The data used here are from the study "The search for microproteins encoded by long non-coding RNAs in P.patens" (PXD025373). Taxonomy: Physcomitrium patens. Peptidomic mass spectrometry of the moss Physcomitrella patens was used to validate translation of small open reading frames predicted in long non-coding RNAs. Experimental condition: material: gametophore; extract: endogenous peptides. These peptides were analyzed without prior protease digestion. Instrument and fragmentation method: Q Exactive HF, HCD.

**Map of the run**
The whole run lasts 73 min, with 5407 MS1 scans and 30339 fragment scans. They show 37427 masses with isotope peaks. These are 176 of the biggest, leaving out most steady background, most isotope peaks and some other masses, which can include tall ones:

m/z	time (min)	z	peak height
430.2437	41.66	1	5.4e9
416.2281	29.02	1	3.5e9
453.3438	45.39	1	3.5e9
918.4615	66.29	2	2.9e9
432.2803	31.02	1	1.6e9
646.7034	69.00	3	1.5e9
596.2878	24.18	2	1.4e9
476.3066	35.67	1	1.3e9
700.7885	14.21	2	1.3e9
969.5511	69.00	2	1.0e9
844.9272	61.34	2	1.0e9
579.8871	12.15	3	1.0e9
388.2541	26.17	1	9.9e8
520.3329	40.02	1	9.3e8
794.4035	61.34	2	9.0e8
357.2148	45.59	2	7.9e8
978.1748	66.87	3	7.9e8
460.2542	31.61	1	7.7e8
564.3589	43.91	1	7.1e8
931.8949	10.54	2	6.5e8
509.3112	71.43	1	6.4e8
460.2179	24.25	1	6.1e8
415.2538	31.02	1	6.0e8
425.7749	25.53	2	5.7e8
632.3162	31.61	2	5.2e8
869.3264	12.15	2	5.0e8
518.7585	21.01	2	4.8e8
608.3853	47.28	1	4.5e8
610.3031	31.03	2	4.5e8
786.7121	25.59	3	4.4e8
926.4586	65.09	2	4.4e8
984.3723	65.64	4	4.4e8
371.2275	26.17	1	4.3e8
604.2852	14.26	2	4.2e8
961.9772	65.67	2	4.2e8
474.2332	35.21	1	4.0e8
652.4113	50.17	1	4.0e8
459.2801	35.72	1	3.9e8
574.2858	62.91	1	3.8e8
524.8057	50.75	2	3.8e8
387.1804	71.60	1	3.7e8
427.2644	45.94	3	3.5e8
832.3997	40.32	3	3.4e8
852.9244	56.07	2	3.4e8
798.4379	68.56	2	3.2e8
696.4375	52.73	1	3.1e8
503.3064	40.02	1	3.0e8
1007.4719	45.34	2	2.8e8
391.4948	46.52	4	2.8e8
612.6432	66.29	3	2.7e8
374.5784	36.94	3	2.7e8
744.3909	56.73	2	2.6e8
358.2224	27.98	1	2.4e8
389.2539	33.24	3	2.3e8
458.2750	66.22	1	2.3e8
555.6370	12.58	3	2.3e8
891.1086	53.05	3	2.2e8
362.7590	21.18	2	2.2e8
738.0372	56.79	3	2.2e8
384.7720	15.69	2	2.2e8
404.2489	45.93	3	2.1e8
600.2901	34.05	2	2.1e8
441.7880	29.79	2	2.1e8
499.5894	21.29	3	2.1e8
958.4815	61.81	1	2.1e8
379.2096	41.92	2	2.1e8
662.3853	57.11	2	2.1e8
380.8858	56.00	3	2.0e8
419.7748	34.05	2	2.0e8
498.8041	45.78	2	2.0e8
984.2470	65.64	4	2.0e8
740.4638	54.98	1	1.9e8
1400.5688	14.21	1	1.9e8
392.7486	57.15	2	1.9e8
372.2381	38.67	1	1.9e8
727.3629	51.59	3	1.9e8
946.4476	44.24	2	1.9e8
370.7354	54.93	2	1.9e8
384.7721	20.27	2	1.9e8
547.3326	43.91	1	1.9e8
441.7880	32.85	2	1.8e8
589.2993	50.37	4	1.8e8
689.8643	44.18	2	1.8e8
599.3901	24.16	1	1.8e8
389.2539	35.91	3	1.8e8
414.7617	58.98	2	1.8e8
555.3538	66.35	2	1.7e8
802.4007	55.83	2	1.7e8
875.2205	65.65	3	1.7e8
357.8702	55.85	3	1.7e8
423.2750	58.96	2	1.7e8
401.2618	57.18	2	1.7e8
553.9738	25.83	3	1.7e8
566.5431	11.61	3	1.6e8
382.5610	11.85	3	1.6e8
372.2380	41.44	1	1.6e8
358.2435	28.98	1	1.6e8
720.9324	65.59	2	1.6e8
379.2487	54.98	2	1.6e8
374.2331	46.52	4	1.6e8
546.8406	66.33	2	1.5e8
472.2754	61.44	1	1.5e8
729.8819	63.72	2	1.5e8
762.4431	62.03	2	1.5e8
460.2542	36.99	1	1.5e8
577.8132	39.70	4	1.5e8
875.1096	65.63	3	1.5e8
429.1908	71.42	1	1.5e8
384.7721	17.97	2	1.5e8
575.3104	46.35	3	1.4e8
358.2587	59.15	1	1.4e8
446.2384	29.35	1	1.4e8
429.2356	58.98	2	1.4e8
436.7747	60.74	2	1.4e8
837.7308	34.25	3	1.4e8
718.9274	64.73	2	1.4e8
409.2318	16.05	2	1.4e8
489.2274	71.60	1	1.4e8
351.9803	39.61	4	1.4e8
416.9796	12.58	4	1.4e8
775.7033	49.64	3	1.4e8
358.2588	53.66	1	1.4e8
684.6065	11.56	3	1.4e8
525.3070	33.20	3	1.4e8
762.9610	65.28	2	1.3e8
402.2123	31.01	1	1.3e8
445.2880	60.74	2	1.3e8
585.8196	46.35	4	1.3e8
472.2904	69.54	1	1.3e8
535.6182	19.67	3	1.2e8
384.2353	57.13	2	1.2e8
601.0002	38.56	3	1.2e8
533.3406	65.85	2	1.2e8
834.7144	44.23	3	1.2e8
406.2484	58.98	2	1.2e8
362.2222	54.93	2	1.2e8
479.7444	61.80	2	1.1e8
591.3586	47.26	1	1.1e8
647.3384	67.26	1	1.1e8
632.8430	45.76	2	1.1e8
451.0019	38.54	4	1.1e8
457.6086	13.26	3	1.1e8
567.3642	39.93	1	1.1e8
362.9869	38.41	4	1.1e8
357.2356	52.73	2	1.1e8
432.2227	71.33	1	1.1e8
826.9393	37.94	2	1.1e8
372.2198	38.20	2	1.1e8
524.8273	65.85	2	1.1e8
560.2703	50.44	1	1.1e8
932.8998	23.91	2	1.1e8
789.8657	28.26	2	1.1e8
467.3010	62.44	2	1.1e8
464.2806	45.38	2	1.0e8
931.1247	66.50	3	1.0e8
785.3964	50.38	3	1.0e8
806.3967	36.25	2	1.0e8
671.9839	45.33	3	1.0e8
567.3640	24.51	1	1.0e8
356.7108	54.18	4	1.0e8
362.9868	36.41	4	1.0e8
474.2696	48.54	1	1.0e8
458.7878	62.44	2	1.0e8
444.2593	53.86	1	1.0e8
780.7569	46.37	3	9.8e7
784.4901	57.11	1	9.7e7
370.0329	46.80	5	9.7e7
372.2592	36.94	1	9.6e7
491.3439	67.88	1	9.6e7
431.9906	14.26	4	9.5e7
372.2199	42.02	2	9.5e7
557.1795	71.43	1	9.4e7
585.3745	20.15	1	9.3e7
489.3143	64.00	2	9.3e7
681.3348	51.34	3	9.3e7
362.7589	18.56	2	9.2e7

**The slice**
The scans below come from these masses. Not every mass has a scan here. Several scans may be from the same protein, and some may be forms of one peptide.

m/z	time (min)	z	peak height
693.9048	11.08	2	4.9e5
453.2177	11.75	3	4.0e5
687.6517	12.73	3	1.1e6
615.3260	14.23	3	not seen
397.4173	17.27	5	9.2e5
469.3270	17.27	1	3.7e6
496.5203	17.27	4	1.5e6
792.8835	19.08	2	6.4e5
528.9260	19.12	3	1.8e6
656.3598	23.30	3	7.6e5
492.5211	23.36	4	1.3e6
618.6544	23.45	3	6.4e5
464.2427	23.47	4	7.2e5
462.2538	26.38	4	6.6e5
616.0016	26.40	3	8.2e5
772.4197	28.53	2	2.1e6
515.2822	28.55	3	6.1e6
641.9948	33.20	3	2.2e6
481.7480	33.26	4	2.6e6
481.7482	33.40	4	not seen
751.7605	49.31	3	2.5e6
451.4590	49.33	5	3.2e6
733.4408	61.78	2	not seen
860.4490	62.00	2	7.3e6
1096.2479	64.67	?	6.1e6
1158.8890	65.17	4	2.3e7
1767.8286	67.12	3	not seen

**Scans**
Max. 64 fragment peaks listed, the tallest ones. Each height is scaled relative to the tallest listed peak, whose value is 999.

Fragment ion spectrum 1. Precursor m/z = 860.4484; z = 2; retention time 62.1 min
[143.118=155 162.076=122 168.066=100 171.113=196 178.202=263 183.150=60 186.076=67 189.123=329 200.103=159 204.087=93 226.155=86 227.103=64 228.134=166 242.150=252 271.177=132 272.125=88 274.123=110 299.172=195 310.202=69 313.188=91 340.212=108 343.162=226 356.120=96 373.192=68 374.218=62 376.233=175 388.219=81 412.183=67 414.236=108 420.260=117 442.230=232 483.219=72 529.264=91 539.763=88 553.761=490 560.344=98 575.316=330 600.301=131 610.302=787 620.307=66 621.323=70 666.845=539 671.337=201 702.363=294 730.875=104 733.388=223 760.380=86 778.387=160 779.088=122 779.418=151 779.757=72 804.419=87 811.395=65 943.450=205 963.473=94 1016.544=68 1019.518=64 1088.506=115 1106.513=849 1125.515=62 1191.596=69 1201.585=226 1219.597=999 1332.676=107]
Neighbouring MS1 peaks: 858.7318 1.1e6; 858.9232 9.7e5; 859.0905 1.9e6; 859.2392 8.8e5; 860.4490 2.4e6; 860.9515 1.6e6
Possible sequences:
1. AVGDVSAAGTNYLIAGAVA (confidence 99%)
Source protein: CR-type domain-containing protein (LOC112290664, A0A2K1JL20)
Ion assignments: y2+ (189.123), y5+ (388.219), b2+ (171.113), b3+ (228.134), b4+ (343.162), b5+ (442.230), b6+ (529.264), b7+ (600.301), b8+ (671.337), b11+ (943.450), b12+ (1106.513), b13+ (1219.597), b14+ (1332.676), y3-H2O+ (242.150), y4-H2O+ (299.172), b10-H2O+ (811.395), b12-H2O+ (1088.506), b13-H2O+ (1201.585), a2+ (143.118), a5+ (414.236), a13+ (1191.596), internal AAG (200.103), internal VGD (272.125), internal IAGA (313.188)

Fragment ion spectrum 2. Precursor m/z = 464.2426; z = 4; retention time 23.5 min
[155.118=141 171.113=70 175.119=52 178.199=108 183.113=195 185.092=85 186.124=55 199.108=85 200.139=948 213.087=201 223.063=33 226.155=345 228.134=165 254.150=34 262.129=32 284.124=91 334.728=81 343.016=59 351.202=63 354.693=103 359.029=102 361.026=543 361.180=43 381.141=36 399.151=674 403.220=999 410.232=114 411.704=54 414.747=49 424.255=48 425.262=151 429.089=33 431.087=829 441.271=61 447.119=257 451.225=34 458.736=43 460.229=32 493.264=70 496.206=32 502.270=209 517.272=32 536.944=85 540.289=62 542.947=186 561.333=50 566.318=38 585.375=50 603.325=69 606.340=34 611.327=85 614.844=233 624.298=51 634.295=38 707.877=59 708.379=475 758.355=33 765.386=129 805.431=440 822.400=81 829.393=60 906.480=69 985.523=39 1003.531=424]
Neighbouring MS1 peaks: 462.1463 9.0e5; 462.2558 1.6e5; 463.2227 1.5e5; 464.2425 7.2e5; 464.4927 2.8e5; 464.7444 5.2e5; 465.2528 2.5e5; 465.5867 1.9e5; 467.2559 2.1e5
Possible sequences:
1. NLPDADPKPTPPADHLR (confidence 99%)
Source protein: L-ascorbate peroxidase (LOC112285230, A9U1S4)
Ion assignments: y1+ (175.119), y3+ (425.262), y4+ (540.289), y5+ (611.327), y6+ (708.379), y6++ (354.693), y7+ (805.431), y7++ (403.220), y8+ (906.480), y9+ (1003.531), y9++ (502.270), y10++ (566.318), y11++ (614.844), y11+++ (410.232), y13++ (707.877), y14++ (765.386), y15+++ (542.947), b2+ (228.134), y9-H2O+ (985.523), y9-H2O++ (493.264), a2+ (200.139), internal PT-CO (171.113), internal PD-CO (185.092), internal PT (199.108), internal PD (213.087), internal PK (226.155), internal PDA (284.124), internal PDAD (399.151), internal PKPT (424.255), internal PDADP (496.206), internal PDADPK (624.298)

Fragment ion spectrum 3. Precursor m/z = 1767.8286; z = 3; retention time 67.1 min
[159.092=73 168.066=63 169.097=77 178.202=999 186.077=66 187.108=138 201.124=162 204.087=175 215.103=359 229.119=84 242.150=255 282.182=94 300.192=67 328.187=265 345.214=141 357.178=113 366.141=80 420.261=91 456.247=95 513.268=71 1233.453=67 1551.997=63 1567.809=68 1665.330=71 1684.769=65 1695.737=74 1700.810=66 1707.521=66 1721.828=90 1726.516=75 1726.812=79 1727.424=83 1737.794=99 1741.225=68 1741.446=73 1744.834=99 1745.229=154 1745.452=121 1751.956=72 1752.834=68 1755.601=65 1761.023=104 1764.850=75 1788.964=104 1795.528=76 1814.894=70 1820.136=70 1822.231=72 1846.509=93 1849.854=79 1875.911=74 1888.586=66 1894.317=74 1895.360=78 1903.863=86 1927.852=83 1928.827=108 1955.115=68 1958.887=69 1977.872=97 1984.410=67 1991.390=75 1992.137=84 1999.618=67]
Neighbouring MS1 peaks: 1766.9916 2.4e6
Possible sequences: no peptide assigned

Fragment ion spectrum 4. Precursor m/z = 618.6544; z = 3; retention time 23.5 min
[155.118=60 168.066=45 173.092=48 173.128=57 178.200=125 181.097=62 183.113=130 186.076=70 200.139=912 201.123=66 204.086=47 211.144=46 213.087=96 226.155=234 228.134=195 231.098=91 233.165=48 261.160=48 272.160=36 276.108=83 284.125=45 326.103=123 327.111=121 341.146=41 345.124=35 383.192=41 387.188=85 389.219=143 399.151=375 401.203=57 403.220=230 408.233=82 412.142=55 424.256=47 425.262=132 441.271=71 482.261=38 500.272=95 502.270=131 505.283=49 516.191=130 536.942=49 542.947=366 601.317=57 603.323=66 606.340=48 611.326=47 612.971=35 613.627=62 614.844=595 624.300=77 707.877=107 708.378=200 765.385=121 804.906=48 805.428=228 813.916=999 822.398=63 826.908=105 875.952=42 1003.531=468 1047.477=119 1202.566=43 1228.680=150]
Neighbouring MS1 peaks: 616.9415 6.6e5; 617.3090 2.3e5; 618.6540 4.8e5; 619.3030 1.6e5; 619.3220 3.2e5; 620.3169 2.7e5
The same neutral mass as scan 2, at another charge and at about the same time. Recurring here: that scan's y7+, y7++, y9+, y9++, y11++, y13++, y14++ and y15+++.
Possible sequences:
1. NLPDADPKPTPPADHLR (confidence 99%)
Source protein: L-ascorbate peroxidase (LOC112285230, A9U1S4)
Ion assignments: y3+ (425.262), y5+ (611.326), y6+ (708.378), y7+ (805.428), y7++ (403.220), y9+ (1003.531), y9++ (502.270), y11+ (1228.680), y11++ (614.844), y13++ (707.877), y14++ (765.385), y15++ (813.916), y15+++ (542.947), b2+ (228.134), y3-NH3+ (408.233), y15-H2O++ (804.906), a2+ (200.139), internal LP (211.144), internal PD (213.087), internal PK (226.155), internal PDA (284.125), internal PDAD (399.151), internal PKPT (424.256), internal PDADPK (624.300)

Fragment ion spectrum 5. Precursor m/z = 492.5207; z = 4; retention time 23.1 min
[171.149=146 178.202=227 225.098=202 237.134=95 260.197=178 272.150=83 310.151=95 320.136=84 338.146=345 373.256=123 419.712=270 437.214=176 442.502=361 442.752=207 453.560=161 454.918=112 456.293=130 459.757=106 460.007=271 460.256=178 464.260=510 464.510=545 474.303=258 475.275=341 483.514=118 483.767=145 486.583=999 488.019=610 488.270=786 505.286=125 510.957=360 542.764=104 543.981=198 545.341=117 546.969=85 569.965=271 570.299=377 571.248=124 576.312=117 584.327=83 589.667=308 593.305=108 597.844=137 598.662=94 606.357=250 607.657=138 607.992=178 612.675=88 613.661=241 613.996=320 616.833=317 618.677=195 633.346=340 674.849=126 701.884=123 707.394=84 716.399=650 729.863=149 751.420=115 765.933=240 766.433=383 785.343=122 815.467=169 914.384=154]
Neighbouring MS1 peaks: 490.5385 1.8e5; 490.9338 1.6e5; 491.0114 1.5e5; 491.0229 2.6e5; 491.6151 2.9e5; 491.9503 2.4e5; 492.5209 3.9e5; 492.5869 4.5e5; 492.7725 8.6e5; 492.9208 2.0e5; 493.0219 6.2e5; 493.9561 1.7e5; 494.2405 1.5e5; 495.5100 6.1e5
Possible sequences:
1. (+42.01)-ASHVVGYPRMGPKRELK (confidence 99%)
Source protein: 5-methyltetrahydropteroyltriglutamate--homocysteine S-methyltransferase (LOC112274142, A9RT52)
Ion assignments: y2+ (260.197), y4+ (545.341), y10++ (606.357), y12++ (716.399), y13++ (765.933), y13+++ (510.957), y14++ (815.467), y14+++ (543.981), y15+++ (589.667), y15++++ (442.502), y16+++ (618.677), y16++++ (464.260), b3+ (338.146), b4+ (437.214), b6+ (593.305), b15+++ (569.965), b16+++ (607.657), y10-NH3++ (597.844), y12-H2O++ (707.394), b3-H2O+ (320.136), a3+ (310.151), precursor-H2O++++ (488.019), precursor-NH3++++ (488.270), y15++++ M+1 (442.752), y16++++ M+1 (464.510), b15+++ M+1 (570.299), b16+++ M+1 (607.992), y13++ M+1 (766.433)

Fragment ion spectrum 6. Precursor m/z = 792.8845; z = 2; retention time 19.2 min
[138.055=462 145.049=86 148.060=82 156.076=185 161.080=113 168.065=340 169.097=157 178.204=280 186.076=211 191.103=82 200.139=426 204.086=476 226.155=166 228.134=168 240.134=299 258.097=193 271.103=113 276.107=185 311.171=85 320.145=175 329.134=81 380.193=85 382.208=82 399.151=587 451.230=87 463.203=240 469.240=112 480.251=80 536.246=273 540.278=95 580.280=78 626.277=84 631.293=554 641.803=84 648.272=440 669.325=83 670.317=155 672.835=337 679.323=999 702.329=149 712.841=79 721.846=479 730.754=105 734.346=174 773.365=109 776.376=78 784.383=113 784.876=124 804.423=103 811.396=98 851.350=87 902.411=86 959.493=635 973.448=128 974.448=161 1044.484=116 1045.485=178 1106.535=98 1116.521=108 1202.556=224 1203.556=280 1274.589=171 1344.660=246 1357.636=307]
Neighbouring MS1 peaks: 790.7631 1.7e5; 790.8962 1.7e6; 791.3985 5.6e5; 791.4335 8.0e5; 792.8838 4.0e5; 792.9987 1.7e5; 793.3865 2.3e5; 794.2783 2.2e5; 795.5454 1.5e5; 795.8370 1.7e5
Compared with scan 2, the neutral mass is about 269.19 Da lighter. The peaks in common include that scan's b2+. Shifted by that mass, divided by the ion's charge: scan 2's y3+ to 156.076 (y1+ here), y4+ to 271.103 (y2+ here), y7+ to 536.246 (y5+ here), y9+ to 734.346 (y7+ here), y11++ to 480.251 (y9++ here).
Possible sequences:
1. NLPDADPKPTPPADH (confidence 90%)
Source protein: L-ascorbate peroxidase (LOC112285230, A9U1S4)
Ion assignments: y1+ (156.076), y2+ (271.103), y5+ (536.246), y7+ (734.346), y9+ (959.493), y9++ (480.251), y13+ (1357.636), y13++ (679.323), b2+ (228.134), b6+ (626.277), y13-H2O++ (670.317), a2+ (200.139), internal PDAD (399.151)

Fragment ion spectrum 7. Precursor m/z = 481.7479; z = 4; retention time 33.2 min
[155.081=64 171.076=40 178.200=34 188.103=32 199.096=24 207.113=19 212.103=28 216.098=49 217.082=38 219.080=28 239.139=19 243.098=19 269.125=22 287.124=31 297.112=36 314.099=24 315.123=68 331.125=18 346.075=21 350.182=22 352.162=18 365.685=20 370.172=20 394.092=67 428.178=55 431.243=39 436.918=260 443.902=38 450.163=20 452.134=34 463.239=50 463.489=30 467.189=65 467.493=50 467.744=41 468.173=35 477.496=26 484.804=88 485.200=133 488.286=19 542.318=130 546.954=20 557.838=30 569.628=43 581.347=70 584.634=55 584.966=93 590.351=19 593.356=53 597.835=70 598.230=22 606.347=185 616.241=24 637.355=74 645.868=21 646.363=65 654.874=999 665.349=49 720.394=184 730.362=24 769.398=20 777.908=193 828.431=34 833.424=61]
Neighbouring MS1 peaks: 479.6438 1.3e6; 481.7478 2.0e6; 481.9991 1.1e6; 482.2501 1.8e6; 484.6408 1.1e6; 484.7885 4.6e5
Possible sequences:
1. GPNTDMPQDVLRRAPKE (confidence 99%)
Source protein: Uncharacterized protein (LOC112282169, A9TWP4)
Ion assignments: y8++ (484.804), y9++ (542.318), y10++ (606.347), y11++ (654.874), y11+++ (436.918), y12++ (720.394), y13++ (777.908), y14++ (828.431), y16++++ (467.493), b2+ (155.081), b3+ (269.125), b4+ (370.172), b5+ (485.200), b6+ (616.241), y10-NH3++ (597.835), y11-H2O++ (645.868), y11-NH3++ (646.363), y13-NH3++ (769.398), b4-H2O+ (352.162), b5-H2O+ (467.189), b5-NH3+ (468.173), b6-H2O+ (598.230), precursor-NH3++++ (477.496), internal NT-CO (188.103), internal PN (212.103), internal NT (216.098), internal TD (217.082), internal NTD (331.125), internal PNTD (428.178), y16++++ M+1 (467.744)

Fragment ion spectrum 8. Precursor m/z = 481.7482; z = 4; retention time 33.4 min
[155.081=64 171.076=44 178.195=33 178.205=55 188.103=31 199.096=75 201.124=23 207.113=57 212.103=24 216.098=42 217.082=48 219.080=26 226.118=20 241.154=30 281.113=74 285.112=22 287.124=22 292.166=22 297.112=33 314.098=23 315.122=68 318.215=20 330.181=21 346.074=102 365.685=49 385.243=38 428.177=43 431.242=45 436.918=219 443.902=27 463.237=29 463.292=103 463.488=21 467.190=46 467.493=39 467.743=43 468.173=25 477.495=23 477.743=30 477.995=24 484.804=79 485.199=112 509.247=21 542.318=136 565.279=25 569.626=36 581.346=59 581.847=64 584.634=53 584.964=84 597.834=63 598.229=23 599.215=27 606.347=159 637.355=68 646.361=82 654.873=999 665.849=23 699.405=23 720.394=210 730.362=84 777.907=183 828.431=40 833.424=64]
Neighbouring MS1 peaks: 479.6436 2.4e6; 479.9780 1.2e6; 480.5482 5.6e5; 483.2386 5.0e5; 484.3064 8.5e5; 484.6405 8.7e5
The same precursor as scan 7 and at about the same time. Recurring here: that scan's y9++, y10++, y11++, y11+++, y12++, y13++, y14++ and y16++++.
Possible sequences:
1. GPNTDMPQDVLRRAPKE (confidence 99%)
Source protein: Uncharacterized protein (LOC112282169, A9TWP4)
Ion assignments: y8++ (484.804), y9++ (542.318), y10++ (606.347), y11++ (654.873), y11+++ (436.918), y12++ (720.394), y13++ (777.907), y14++ (828.431), y16++++ (467.493), b2+ (155.081), b5+ (485.199), y5-NH3++ (292.166), y10-NH3++ (597.834), y11-NH3++ (646.361), b5-H2O+ (467.190), b5-NH3+ (468.173), b6-H2O+ (598.229), b6-NH3+ (599.215), precursor-NH3++++ (477.495), internal NT-CO (188.103), internal PN (212.103), internal NT (216.098), internal TD (217.082), internal PQ (226.118), internal PNTD (428.177), y16++++ M+1 (467.743), precursor-NH3++++ M+1 (477.743), precursor-NH3++++ M+2 (477.995)

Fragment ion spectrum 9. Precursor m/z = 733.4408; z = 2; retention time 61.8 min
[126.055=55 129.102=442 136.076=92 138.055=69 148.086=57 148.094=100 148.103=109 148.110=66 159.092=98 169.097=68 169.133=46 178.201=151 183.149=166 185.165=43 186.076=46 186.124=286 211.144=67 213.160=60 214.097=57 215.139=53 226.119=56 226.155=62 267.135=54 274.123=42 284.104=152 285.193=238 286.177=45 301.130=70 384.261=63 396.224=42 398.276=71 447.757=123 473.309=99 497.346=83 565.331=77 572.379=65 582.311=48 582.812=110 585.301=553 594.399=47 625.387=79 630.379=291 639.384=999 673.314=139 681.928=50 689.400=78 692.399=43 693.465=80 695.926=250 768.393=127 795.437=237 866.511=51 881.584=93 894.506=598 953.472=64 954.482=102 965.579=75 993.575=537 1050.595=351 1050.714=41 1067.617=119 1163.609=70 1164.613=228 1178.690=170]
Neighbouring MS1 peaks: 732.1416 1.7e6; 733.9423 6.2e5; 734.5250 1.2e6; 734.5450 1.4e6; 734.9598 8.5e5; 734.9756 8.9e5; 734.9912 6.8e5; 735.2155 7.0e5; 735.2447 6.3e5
Possible sequences:
1. (+42.01)-ARSIDPLVVGKVIG (confidence 99%)
Source protein: Mother of FT and TFL1-like protein (MFT4, C0L3G9)
Ion assignments: y5+ (473.309), y6+ (572.379), y9+ (881.584), b5+ (585.301), b7+ (795.437), b8+ (894.506), b8++ (447.757), b9+ (993.575), b10+ (1050.595), b11+ (1178.690), b12++ (639.384), b13++ (695.926), y4-H2O+ (398.276), b12-H2O++ (630.379), a8+ (866.511), a9+ (965.579), internal PL-CO (183.149), internal LV-CO (185.165), internal GK (186.124), internal PL (211.144), internal LV (213.160), internal VGK (285.193), internal VVGK (384.261), internal PLVVGK (594.399)

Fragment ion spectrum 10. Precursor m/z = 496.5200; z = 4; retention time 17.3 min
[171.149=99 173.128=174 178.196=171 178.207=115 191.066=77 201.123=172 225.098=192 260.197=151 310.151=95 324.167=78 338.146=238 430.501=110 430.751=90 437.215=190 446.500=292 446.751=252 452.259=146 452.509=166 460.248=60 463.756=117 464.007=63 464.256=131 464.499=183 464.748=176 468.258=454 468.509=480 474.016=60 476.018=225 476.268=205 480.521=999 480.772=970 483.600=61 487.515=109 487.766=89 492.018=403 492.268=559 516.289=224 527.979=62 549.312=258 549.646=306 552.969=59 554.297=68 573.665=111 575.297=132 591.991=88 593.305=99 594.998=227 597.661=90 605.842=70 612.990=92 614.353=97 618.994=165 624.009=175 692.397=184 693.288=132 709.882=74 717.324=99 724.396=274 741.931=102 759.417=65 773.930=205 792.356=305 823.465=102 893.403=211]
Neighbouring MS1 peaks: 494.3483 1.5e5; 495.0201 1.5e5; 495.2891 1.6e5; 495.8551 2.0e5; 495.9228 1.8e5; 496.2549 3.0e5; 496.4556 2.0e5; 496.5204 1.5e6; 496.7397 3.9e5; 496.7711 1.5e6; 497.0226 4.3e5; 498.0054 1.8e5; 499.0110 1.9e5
Relative to scan 5, this peptide measures about 16.00 Da heavier. The peaks in common include that scan's b3+, b4+, b6+ and y2+. Shifted by that mass, divided by the ion's charge: that scan's b15+++ to 575.297, b16+++ to 612.990, y10++ to 614.353, y12++ to 724.396, y13++ to 773.930.
Possible sequences:
1. (+42.01)-ASHVVGYPRM(+15.99)GPKRELK (confidence 99%)
Source protein: 5-methyltetrahydropteroyltriglutamate--homocysteine S-methyltransferase (LOC112274142, A9RT52)
Ion assignments: y2+ (260.197), y10++ (614.353), y11+++ (464.256), y12++ (724.396), y13++ (773.930), y13+++ (516.289), y14++ (823.465), y14+++ (549.312), y15+++ (594.998), y15++++ (446.500), y16+++ (624.009), y16++++ (468.258), b3+ (338.146), b4+ (437.215), b6+ (593.305), b15+++ (575.297), b16+++ (612.990), y10-NH3++ (605.842), y12-CH4SO++ (692.397), y13-CH4SO++ (741.931), a3+ (310.151), precursor-CH4SO++++ (480.521), precursor-H2O++++ (492.018), precursor-NH3++++ (492.268), internal SHV (324.167), y15++++ M+1 (446.751), y16++++ M+1 (468.509), precursor-CH4SO++++ M+1 (480.772), y14+++ M+1 (549.646)

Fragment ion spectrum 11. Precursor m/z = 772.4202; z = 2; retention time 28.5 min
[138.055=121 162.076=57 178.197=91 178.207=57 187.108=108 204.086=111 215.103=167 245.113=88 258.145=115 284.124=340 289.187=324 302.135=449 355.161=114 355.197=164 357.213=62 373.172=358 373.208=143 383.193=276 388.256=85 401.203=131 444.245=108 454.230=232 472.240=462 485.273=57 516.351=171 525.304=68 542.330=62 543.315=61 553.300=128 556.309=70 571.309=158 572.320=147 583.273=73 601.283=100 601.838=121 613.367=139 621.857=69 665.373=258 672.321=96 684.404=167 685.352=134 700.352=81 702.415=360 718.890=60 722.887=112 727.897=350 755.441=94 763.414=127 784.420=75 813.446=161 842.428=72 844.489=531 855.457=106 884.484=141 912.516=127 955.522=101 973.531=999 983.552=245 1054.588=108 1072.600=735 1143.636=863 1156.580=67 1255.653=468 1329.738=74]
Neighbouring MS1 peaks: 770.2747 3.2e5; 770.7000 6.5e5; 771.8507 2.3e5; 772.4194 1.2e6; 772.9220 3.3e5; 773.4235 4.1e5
Possible sequences:
1. VDSVAVEAAGEKVKAA (confidence 99%)
Source protein: Rhodanese domain-containing protein (LOC112273511, A0A2K1IV25)
Ion assignments: y3+ (289.187), y4+ (388.256), y5+ (516.351), y7+ (702.415), y9+ (844.489), y10+ (973.531), y11+ (1072.600), y12+ (1143.636), y12++ (572.320), y13++ (621.857), y14+ (1329.738), y14++ (665.373), y15++ (722.887), b2+ (215.103), b3+ (302.135), b4+ (401.203), b5+ (472.240), b6+ (571.309), b7+ (700.352), b9+ (842.428), b12+ (1156.580), b13+ (1255.653), b15++ (727.897), y7-H2O+ (684.404), y8-H2O+ (755.441), y10-H2O+ (955.522), y11-H2O+ (1054.588), b3-H2O+ (284.124), b4-H2O+ (383.193), b5-H2O+ (454.230), b6-H2O+ (553.300), b15-H2O++ (718.890), a2+ (187.108), a4+ (373.208), a5+ (444.245), a6+ (543.315), precursor-H2O++ (763.414), internal EK (258.145), internal EKV (357.213), internal DSVA (373.172)

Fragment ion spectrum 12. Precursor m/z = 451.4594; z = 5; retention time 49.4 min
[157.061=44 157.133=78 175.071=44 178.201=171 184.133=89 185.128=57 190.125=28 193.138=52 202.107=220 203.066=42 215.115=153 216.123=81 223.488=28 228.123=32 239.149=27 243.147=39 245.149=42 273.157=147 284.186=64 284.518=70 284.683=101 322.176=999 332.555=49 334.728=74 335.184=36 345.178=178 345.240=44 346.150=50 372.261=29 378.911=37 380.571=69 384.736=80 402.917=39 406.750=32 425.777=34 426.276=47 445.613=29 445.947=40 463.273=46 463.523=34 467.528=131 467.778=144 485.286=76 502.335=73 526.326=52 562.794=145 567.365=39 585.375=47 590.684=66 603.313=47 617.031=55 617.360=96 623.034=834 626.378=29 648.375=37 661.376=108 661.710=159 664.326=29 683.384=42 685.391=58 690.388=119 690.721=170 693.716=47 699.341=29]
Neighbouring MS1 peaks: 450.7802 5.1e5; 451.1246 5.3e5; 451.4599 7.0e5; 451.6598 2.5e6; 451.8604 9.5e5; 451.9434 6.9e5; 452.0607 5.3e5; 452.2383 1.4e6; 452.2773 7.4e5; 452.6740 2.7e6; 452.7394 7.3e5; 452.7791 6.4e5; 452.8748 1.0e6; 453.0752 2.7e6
Possible sequences:
1. IASDPAQLRSAREDIKTLLR (confidence 90%)
Source protein: L-ascorbate peroxidase (LOC112285230, A9U1S4)
Ion assignments: y4+ (502.335), y6++ (372.261), y15+++ (590.684), y16+++ (623.034), y17+++ (661.376), y18+++ (690.388), b2+ (185.128), y8-H2O++ (485.286), a2+ (157.133), y17+++ M+1 (661.710), y18+++ M+1 (690.721)

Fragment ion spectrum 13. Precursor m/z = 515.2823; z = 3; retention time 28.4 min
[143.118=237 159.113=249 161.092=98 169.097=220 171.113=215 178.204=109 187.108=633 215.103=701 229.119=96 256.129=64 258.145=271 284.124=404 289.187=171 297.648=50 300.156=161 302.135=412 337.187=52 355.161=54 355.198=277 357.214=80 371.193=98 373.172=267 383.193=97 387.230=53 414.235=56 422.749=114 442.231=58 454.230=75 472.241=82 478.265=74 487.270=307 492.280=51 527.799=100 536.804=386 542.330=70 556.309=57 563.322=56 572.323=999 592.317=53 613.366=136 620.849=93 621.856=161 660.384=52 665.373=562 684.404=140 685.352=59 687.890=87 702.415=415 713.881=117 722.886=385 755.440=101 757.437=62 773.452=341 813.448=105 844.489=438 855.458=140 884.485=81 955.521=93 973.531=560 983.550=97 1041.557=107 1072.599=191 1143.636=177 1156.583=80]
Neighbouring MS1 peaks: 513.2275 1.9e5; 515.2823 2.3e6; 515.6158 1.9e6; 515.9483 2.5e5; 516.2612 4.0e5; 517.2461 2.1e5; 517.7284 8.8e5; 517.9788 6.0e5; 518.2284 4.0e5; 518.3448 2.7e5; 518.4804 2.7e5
The same neutral mass as scan 11, in a different charge state and at about the same time. The peaks in common include scan 11's y9+, y10+, y11+, y12+, y12++, y13++, y14++ and y15++.
Possible sequences:
1. VDSVAVEAAGEKVKAA (confidence 99%)
Source protein: Rhodanese domain-containing protein (LOC112273511, A0A2K1IV25)
Ion assignments: y2+ (161.092), y3+ (289.187), y7+ (702.415), y8+ (773.452), y8++ (387.230), y9+ (844.489), y9++ (422.749), y10+ (973.531), y10++ (487.270), y11+ (1072.599), y11++ (536.804), y12+ (1143.636), y12++ (572.323), y13++ (621.856), y14++ (665.373), y15++ (722.886), b2+ (215.103), b3+ (302.135), b5+ (472.241), b12+ (1156.583), y7-H2O+ (684.404), y8-H2O+ (755.440), y9-NH3++ (414.235), y10-H2O+ (955.521), y10-H2O++ (478.265), y11-H2O++ (527.799), y12-H2O++ (563.322), y15-H2O++ (713.881), b3-H2O+ (284.124), b4-H2O+ (383.193), b5-H2O+ (454.230), a2+ (187.108), internal VA-CO (143.118), internal VA (171.113), internal VE (229.119), internal EK (258.145), internal AVE (300.156), internal EKV (357.214), internal AVEA (371.193), internal DSVA (373.172)

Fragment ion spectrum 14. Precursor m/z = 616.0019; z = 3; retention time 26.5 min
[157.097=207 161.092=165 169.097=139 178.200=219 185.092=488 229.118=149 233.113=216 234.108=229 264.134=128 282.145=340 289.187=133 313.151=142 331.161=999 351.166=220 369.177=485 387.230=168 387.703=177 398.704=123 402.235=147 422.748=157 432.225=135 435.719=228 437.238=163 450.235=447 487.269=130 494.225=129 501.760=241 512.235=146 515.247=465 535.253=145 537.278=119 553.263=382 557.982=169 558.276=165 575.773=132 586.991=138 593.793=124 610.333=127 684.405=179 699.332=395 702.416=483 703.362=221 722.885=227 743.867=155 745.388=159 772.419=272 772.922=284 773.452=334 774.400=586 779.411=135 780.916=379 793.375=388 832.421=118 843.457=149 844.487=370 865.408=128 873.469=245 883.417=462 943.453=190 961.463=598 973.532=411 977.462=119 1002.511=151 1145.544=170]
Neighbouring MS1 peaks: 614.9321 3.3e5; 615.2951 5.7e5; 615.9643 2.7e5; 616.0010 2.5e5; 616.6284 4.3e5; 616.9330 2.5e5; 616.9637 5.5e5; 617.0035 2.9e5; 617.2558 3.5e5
Against scan 11, the neutral mass is about 302.16 Da heavier. Recurring here: that scan's y3+, y7+, y9+, y10+ and y15++. Shifted by that mass: scan 11's b4+ to 703.362 (b7+ here), b5+ to 774.400 (b8+ here), b6+ to 873.469 (b9+ here), b7+ to 1002.511 (b10+ here).
Possible sequences:
1. SSKVDSVAVEAAGEKVKAA (confidence 99%)
Source protein: Rhodanese domain-containing protein (LOC112273511, A0A2K1IV25)
Ion assignments: y2+ (161.092), y3+ (289.187), y7+ (702.416), y8+ (773.452), y8++ (387.230), y9+ (844.487), y9++ (422.748), y10+ (973.532), y10++ (487.269), y15++ (722.885), y16++ (772.419), y17+++ (557.982), y18+++ (586.991), b4+ (402.235), b7+ (703.362), b8+ (774.400), b8++ (387.703), b9+ (873.469), b9++ (437.238), b10+ (1002.511), b10++ (501.760), b11++ (537.278), b16++ (779.411), b17++ (843.457), y7-H2O+ (684.405), precursor-NH3+++ (610.333), y16++ M+1 (772.922)
Likely co-fragmented peptide: PAPPSPPTSEPSPSPSPSQ (3+, m/z 615.30): b2+ (169.097), y2+ (234.108), y3+ (331.161), b5+ (450.235), y5+ (515.247), y7+ (699.332), b8+ (745.388), b9+ (832.421), y9+ (883.417), b10+ (961.463), b12+ (1145.544)

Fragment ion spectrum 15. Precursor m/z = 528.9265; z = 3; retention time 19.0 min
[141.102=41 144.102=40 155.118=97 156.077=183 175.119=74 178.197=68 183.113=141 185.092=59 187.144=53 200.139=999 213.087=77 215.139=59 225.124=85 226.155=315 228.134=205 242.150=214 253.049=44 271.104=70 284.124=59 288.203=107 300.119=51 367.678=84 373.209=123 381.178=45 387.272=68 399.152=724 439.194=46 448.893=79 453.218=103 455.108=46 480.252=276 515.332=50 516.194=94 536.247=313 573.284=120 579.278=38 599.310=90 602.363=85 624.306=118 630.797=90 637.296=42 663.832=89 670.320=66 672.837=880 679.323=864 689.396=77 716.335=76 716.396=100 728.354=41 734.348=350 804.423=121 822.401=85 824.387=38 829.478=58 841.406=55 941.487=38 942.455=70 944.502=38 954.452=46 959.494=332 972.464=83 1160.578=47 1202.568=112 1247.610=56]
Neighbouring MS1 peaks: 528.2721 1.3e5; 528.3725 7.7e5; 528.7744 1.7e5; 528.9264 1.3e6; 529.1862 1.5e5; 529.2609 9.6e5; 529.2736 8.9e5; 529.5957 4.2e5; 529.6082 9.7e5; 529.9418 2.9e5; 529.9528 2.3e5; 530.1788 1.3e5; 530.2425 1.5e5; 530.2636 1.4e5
Same neutral mass as scan 6, in a different charge state and at about the same time. Shared peaks include that scan's b2+, y1+, y2+, y5+, y7+, y9+, y9++ and y13++.
Possible sequences:
1. NLPDADPKPTPPADH (confidence 99%)
Source protein: L-ascorbate peroxidase (LOC112285230, A9U1S4)
Ion assignments: y1+ (156.077), y2+ (271.104), y4+ (439.194), y5+ (536.247), y6+ (637.296), y7+ (734.348), y7++ (367.678), y9+ (959.494), y9++ (480.252), y11++ (573.284), y12++ (630.797), y13++ (679.323), y13+++ (453.218), b2+ (228.134), y7-H2O+ (716.335), y9-H2O+ (941.487), y13-H2O++ (670.320), a2+ (200.139), internal PD-CO (185.092), internal PD (213.087), internal PK (226.155), internal PDA (284.124), internal PPAD (381.178), internal PDAD (399.152), internal PTPPAD (579.278)

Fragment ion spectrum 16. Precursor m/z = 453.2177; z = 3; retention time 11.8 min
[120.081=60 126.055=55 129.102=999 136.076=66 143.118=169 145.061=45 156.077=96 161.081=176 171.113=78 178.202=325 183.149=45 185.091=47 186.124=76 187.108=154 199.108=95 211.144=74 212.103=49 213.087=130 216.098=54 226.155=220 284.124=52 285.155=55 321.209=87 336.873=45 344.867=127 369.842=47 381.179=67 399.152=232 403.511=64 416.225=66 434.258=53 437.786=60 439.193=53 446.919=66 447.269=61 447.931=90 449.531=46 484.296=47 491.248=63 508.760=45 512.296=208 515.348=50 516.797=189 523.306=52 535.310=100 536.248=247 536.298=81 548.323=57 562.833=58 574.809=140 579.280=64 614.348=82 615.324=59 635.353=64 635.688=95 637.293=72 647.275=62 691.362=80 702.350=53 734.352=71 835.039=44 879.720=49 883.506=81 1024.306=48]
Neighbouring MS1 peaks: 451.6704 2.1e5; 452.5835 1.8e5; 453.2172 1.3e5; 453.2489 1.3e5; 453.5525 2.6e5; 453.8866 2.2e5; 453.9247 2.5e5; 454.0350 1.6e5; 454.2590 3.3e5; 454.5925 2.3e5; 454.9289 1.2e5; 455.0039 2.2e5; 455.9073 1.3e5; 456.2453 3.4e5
Against scan 6, this peptide measures about 227.12 Da lighter. Shared peaks include scan 6's y1+, y5+ and y7+. Moved by the same mass: that scan's b6+ to 399.152 (b4+ here).
Possible sequences:
1. PDADPKPTPPADH (confidence 99%)
Source protein: L-ascorbate peroxidase (LOC112285230, A9U1S4)
Ion assignments: y1+ (156.077), y4+ (439.193), y5+ (536.248), y6+ (637.293), y7+ (734.352), b2+ (213.087), b3+ (284.124), b4+ (399.152), b10++ (508.760), a2+ (185.091)

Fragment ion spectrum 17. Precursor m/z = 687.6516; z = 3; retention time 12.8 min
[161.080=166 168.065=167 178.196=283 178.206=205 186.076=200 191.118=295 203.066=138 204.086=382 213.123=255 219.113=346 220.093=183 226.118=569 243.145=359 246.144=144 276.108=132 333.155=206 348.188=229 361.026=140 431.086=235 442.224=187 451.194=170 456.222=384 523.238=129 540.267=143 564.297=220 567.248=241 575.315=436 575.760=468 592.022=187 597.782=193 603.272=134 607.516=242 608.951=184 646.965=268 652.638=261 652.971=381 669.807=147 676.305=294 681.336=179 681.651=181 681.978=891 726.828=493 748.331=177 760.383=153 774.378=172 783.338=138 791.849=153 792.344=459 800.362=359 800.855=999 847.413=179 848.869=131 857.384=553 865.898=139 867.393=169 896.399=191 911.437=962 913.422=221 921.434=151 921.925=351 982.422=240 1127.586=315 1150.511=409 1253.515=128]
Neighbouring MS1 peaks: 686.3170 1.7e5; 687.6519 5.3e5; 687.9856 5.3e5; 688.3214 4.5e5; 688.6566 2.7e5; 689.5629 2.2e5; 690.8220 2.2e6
Possible sequences:
1. FANKPSEHPADSGNFNKNS (confidence 99%)
Source protein: ABC transporter domain-containing protein (LOC112287925, A0A7I4A1Y8)
Ion assignments: y2+ (220.093), y3+ (348.188), y8+ (867.393), y9+ (982.422), y11+ (1150.511), y11++ (575.760), y15++ (800.855), y17++ (921.925), b2+ (219.113), b3+ (333.155), b7+ (774.378), b8+ (911.437), b8++ (456.222), b10++ (540.267), b11++ (597.782), b13++ (669.807), b14++ (726.828), b15++ (800.362), b16++ (857.384), b17++ (921.434), y2-NH3+ (203.066), y11-NH3++ (567.248), y15-NH3++ (792.344), b15-NH3++ (791.849), b16-NH3++ (848.869), a2+ (191.118), precursor-H2O+++ (681.651), precursor-NH3+++ (681.978), internal NK (243.145), internal PSEH (451.194)

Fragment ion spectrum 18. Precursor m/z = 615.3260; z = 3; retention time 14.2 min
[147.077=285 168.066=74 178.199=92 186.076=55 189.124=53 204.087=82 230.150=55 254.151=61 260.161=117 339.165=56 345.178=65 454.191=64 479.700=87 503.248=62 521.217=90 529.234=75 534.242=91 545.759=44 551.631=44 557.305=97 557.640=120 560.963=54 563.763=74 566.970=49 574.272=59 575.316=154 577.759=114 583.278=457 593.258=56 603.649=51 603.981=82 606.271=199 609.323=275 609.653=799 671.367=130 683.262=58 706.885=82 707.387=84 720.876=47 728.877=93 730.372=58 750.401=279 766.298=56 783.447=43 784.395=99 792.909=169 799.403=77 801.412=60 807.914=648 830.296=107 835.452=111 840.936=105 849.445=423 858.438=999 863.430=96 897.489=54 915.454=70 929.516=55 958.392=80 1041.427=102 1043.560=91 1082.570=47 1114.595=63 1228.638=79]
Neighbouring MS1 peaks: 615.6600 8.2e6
Possible sequences:
1. KTDSALNANAARKDQLQ (confidence 99%)
Source protein: CR-type domain-containing protein (LOC112290664, A0A2K1JL20)
Ion assignments: y1+ (147.077), y2+ (260.161), y8+ (929.516), y9+ (1043.560), y10+ (1114.595), y11+ (1228.638), y13++ (706.885), y14++ (750.401), y15++ (807.914), y16++ (858.438), b2+ (230.150), b3+ (345.178), b5+ (503.248), b7+ (730.372), b8+ (801.412), b9+ (915.454), b13++ (671.367), b14++ (728.877), b15++ (792.909), b16++ (849.445), y15-NH3++ (799.403), b16-NH3++ (840.936), precursor-H2O+++ (609.323), precursor-NH3+++ (609.653), y13++ M+1 (707.387)

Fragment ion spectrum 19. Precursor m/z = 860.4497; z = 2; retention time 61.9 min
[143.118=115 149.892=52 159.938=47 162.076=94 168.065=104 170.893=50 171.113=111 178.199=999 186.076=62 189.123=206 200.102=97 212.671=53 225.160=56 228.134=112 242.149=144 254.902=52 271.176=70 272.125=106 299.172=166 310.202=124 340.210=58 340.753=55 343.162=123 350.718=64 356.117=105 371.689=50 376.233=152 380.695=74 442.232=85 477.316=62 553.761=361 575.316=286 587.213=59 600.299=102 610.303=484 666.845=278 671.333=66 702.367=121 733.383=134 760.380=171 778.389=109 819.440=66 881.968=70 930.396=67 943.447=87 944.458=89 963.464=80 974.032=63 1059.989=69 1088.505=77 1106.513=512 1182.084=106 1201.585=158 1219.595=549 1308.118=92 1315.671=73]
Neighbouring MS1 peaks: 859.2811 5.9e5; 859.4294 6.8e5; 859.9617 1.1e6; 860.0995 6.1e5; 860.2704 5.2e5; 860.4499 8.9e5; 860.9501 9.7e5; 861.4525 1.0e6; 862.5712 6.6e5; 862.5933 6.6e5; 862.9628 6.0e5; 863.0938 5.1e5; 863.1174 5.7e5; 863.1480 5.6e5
Same precursor as scan 1 and at about the same time. Recurring here: scan 1's b4+, b5+, b7+, b8+, b11+, b12+, b13+ and y2+.
Possible sequences:
1. AVGDVSAAGTNYLIAGAVA (confidence 99%)
Source protein: CR-type domain-containing protein (LOC112290664, A0A2K1JL20)
Ion assignments: y2+ (189.123), b2+ (171.113), b3+ (228.134), b4+ (343.162), b5+ (442.232), b7+ (600.299), b8+ (671.333), b11+ (943.447), b12+ (1106.513), b13+ (1219.595), y3-H2O+ (242.149), y4-H2O+ (299.172), b12-H2O+ (1088.505), b13-H2O+ (1201.585), a2+ (143.118), internal AAG (200.102), internal VGD (272.125), b11+ M+1 (944.458)

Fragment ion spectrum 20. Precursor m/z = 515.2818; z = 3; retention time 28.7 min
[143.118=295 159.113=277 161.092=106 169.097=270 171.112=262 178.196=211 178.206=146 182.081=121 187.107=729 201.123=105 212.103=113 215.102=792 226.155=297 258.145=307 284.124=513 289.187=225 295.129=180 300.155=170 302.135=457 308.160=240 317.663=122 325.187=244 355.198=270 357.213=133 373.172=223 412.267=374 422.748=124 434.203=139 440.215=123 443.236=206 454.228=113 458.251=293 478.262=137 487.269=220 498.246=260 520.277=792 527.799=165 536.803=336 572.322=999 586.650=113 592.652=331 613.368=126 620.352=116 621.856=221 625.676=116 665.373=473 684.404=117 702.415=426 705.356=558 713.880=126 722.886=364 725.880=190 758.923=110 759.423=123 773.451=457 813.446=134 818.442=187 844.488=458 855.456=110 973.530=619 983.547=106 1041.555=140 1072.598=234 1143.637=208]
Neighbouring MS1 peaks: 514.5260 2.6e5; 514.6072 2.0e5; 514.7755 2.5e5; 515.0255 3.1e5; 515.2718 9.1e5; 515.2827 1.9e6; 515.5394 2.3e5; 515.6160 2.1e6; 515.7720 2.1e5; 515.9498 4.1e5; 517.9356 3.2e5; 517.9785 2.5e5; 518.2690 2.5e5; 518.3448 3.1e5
Same precursor as scan 13 and at about the same time. Recurring here: that scan's y10++, y11+, y11++, y12+, y12++, y13++, y14++ and y15++.
Possible sequences:
1. VDSVAVEAAGEKVKAA (confidence 99%)
Source protein: Rhodanese domain-containing protein (LOC112273511, A0A2K1IV25)
Ion assignments: y2+ (161.092), y3+ (289.187), y7+ (702.415), y8+ (773.451), y9+ (844.488), y9++ (422.748), y10+ (973.530), y10++ (487.269), y11+ (1072.598), y11++ (536.803), y12+ (1143.637), y12++ (572.322), y13++ (621.856), y14++ (665.373), y15++ (722.886), b2+ (215.102), b3+ (302.135), y7-H2O+ (684.404), y10-H2O++ (478.262), y11-H2O++ (527.799), y15-H2O++ (713.880), b3-H2O+ (284.124), b5-H2O+ (454.228), a2+ (187.107), internal VA-CO (143.118), internal VA (171.112), internal EK (258.145), internal AVE (300.155), internal EKV (357.213), internal DSVA (373.172)

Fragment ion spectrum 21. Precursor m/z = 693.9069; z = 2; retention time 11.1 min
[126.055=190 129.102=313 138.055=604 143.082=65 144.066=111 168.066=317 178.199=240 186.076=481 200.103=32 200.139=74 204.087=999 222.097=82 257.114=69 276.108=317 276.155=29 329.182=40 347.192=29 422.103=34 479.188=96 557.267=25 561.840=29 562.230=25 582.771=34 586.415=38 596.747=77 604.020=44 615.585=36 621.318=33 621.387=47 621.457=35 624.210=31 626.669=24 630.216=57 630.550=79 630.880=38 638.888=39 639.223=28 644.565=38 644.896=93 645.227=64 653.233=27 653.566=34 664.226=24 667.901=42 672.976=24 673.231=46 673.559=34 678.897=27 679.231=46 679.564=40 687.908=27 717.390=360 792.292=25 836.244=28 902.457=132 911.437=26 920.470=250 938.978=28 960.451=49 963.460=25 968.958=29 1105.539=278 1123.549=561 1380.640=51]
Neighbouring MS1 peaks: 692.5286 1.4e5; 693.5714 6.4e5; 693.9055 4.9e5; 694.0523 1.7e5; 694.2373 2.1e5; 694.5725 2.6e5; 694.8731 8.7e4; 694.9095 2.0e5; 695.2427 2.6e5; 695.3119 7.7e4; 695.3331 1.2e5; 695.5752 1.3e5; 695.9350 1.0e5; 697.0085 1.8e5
Possible sequences: not identified

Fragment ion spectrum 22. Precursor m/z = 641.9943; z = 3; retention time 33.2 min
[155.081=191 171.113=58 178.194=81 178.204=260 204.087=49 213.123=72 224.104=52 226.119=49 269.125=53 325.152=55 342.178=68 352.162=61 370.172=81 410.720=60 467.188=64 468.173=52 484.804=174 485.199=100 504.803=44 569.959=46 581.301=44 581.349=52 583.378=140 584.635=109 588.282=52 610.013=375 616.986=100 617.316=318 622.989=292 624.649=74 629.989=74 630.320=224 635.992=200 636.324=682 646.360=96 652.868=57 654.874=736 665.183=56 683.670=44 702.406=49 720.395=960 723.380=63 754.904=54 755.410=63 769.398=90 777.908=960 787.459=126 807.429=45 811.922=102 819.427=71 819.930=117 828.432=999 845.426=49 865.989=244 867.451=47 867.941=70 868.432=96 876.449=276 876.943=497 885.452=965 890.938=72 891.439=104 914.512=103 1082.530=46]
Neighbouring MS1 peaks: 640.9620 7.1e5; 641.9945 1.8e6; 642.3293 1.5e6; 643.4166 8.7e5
The same neutral mass as scan 7, in a different charge state and at about the same time. The peaks in common include that scan's b3+, b4+, b5+, y8++, y11++, y12++, y13++ and y14++.
Possible sequences:
1. GPNTDMPQDVLRRAPKE (confidence 90%)
Source protein: Uncharacterized protein (LOC112282169, A9TWP4)
Ion assignments: y8++ (484.804), y11++ (654.874), y12++ (720.395), y13++ (777.908), y14++ (828.432), y15++ (885.452), y16+++ (622.989), b2+ (155.081), b3+ (269.125), b4+ (370.172), b5+ (485.199), y11-NH3++ (646.360), y13-NH3++ (769.398), y14-H2O++ (819.427), y15-H2O++ (876.449), y15-NH3++ (876.943), b4-H2O+ (352.162), b5-H2O+ (467.188), b5-NH3+ (468.173), a4+ (342.178), precursor-H2O+++ (635.992), precursor-NH3+++ (636.324), internal PQ (226.119), y14-H2O++ M+1 (819.930)

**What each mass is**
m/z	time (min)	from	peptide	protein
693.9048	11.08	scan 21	unknown	-
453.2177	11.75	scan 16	PDADPKPTPPADH	L-ascorbate peroxidase (A9U1S4)
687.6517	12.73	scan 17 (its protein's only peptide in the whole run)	FANKPSEHPADSGNFNKNS	ABC transporter domain-containing protein (A0A7I4A1Y8) (rests on one peptide)
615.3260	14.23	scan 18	KTDSALNANAARKDQLQ	CR-type domain-containing protein (A0A2K1JL20)
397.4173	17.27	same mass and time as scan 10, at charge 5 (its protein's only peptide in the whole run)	(+42.01)-ASHVVGYPRM(+15.99)GPKRELK	5-methyltetrahydropteroyltriglutamate--homocysteine S-methyltransferase (A9RT52) (rests on one peptide)
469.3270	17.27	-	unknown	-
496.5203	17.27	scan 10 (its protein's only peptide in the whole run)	(+42.01)-ASHVVGYPRM(+15.99)GPKRELK	5-methyltetrahydropteroyltriglutamate--homocysteine S-methyltransferase (A9RT52) (rests on one peptide)
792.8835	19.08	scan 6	NLPDADPKPTPPADH	L-ascorbate peroxidase (A9U1S4)
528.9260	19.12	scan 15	NLPDADPKPTPPADH	L-ascorbate peroxidase (A9U1S4)
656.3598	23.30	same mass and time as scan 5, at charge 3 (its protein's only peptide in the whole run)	(+42.01)-ASHVVGYPRMGPKRELK	5-methyltetrahydropteroyltriglutamate--homocysteine S-methyltransferase (A9RT52) (rests on one peptide)
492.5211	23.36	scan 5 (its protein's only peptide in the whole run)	(+42.01)-ASHVVGYPRMGPKRELK	5-methyltetrahydropteroyltriglutamate--homocysteine S-methyltransferase (A9RT52) (rests on one peptide)
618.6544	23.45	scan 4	NLPDADPKPTPPADHLR	L-ascorbate peroxidase (A9U1S4)
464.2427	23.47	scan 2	NLPDADPKPTPPADHLR	L-ascorbate peroxidase (A9U1S4)
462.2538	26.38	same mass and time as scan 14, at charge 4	SSKVDSVAVEAAGEKVKAA	Rhodanese domain-containing protein (A0A2K1IV25)
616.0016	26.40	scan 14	SSKVDSVAVEAAGEKVKAA	Rhodanese domain-containing protein (A0A2K1IV25)
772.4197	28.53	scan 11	VDSVAVEAAGEKVKAA	Rhodanese domain-containing protein (A0A2K1IV25)
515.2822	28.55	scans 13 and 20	VDSVAVEAAGEKVKAA	Rhodanese domain-containing protein (A0A2K1IV25)
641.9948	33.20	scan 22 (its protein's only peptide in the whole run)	GPNTDMPQDVLRRAPKE	Uncharacterized protein (A9TWP4) (rests on one peptide)
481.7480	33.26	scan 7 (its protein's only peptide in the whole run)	GPNTDMPQDVLRRAPKE	Uncharacterized protein (A9TWP4) (rests on one peptide)
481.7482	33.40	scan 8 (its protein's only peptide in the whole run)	GPNTDMPQDVLRRAPKE	Uncharacterized protein (A9TWP4) (rests on one peptide)
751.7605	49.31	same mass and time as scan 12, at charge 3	IASDPAQLRSAREDIKTLLR	L-ascorbate peroxidase (A9U1S4)
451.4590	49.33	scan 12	IASDPAQLRSAREDIKTLLR	L-ascorbate peroxidase (A9U1S4)
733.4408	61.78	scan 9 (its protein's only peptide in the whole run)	(+42.01)-ARSIDPLVVGKVIG	MFT4 (rests on one peptide)
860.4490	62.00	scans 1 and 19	AVGDVSAAGTNYLIAGAVA	CR-type domain-containing protein (A0A2K1JL20)
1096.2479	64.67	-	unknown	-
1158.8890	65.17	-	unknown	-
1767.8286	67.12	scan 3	unknown	-

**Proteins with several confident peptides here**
- Scans 1, 18 and 19: 2 peptides of CR-type domain-containing protein (LOC112290664, A0A2K1JL20). These scans cover residues 52-70 and 99-115 of its 143 residues.
- Scans 2, 4, 6, 12, 15 and 16: 4 peptides of L-ascorbate peroxidase (LOC112285230, A9U1S4). These scans cover residues 90-109 and 218-234 of its 440 residues.
- Scans 11, 13, 14 and 20: 2 peptides of Rhodanese domain-containing protein (LOC112273511, A0A2K1IV25). These scans cover residues 380-398 of its 398 residues.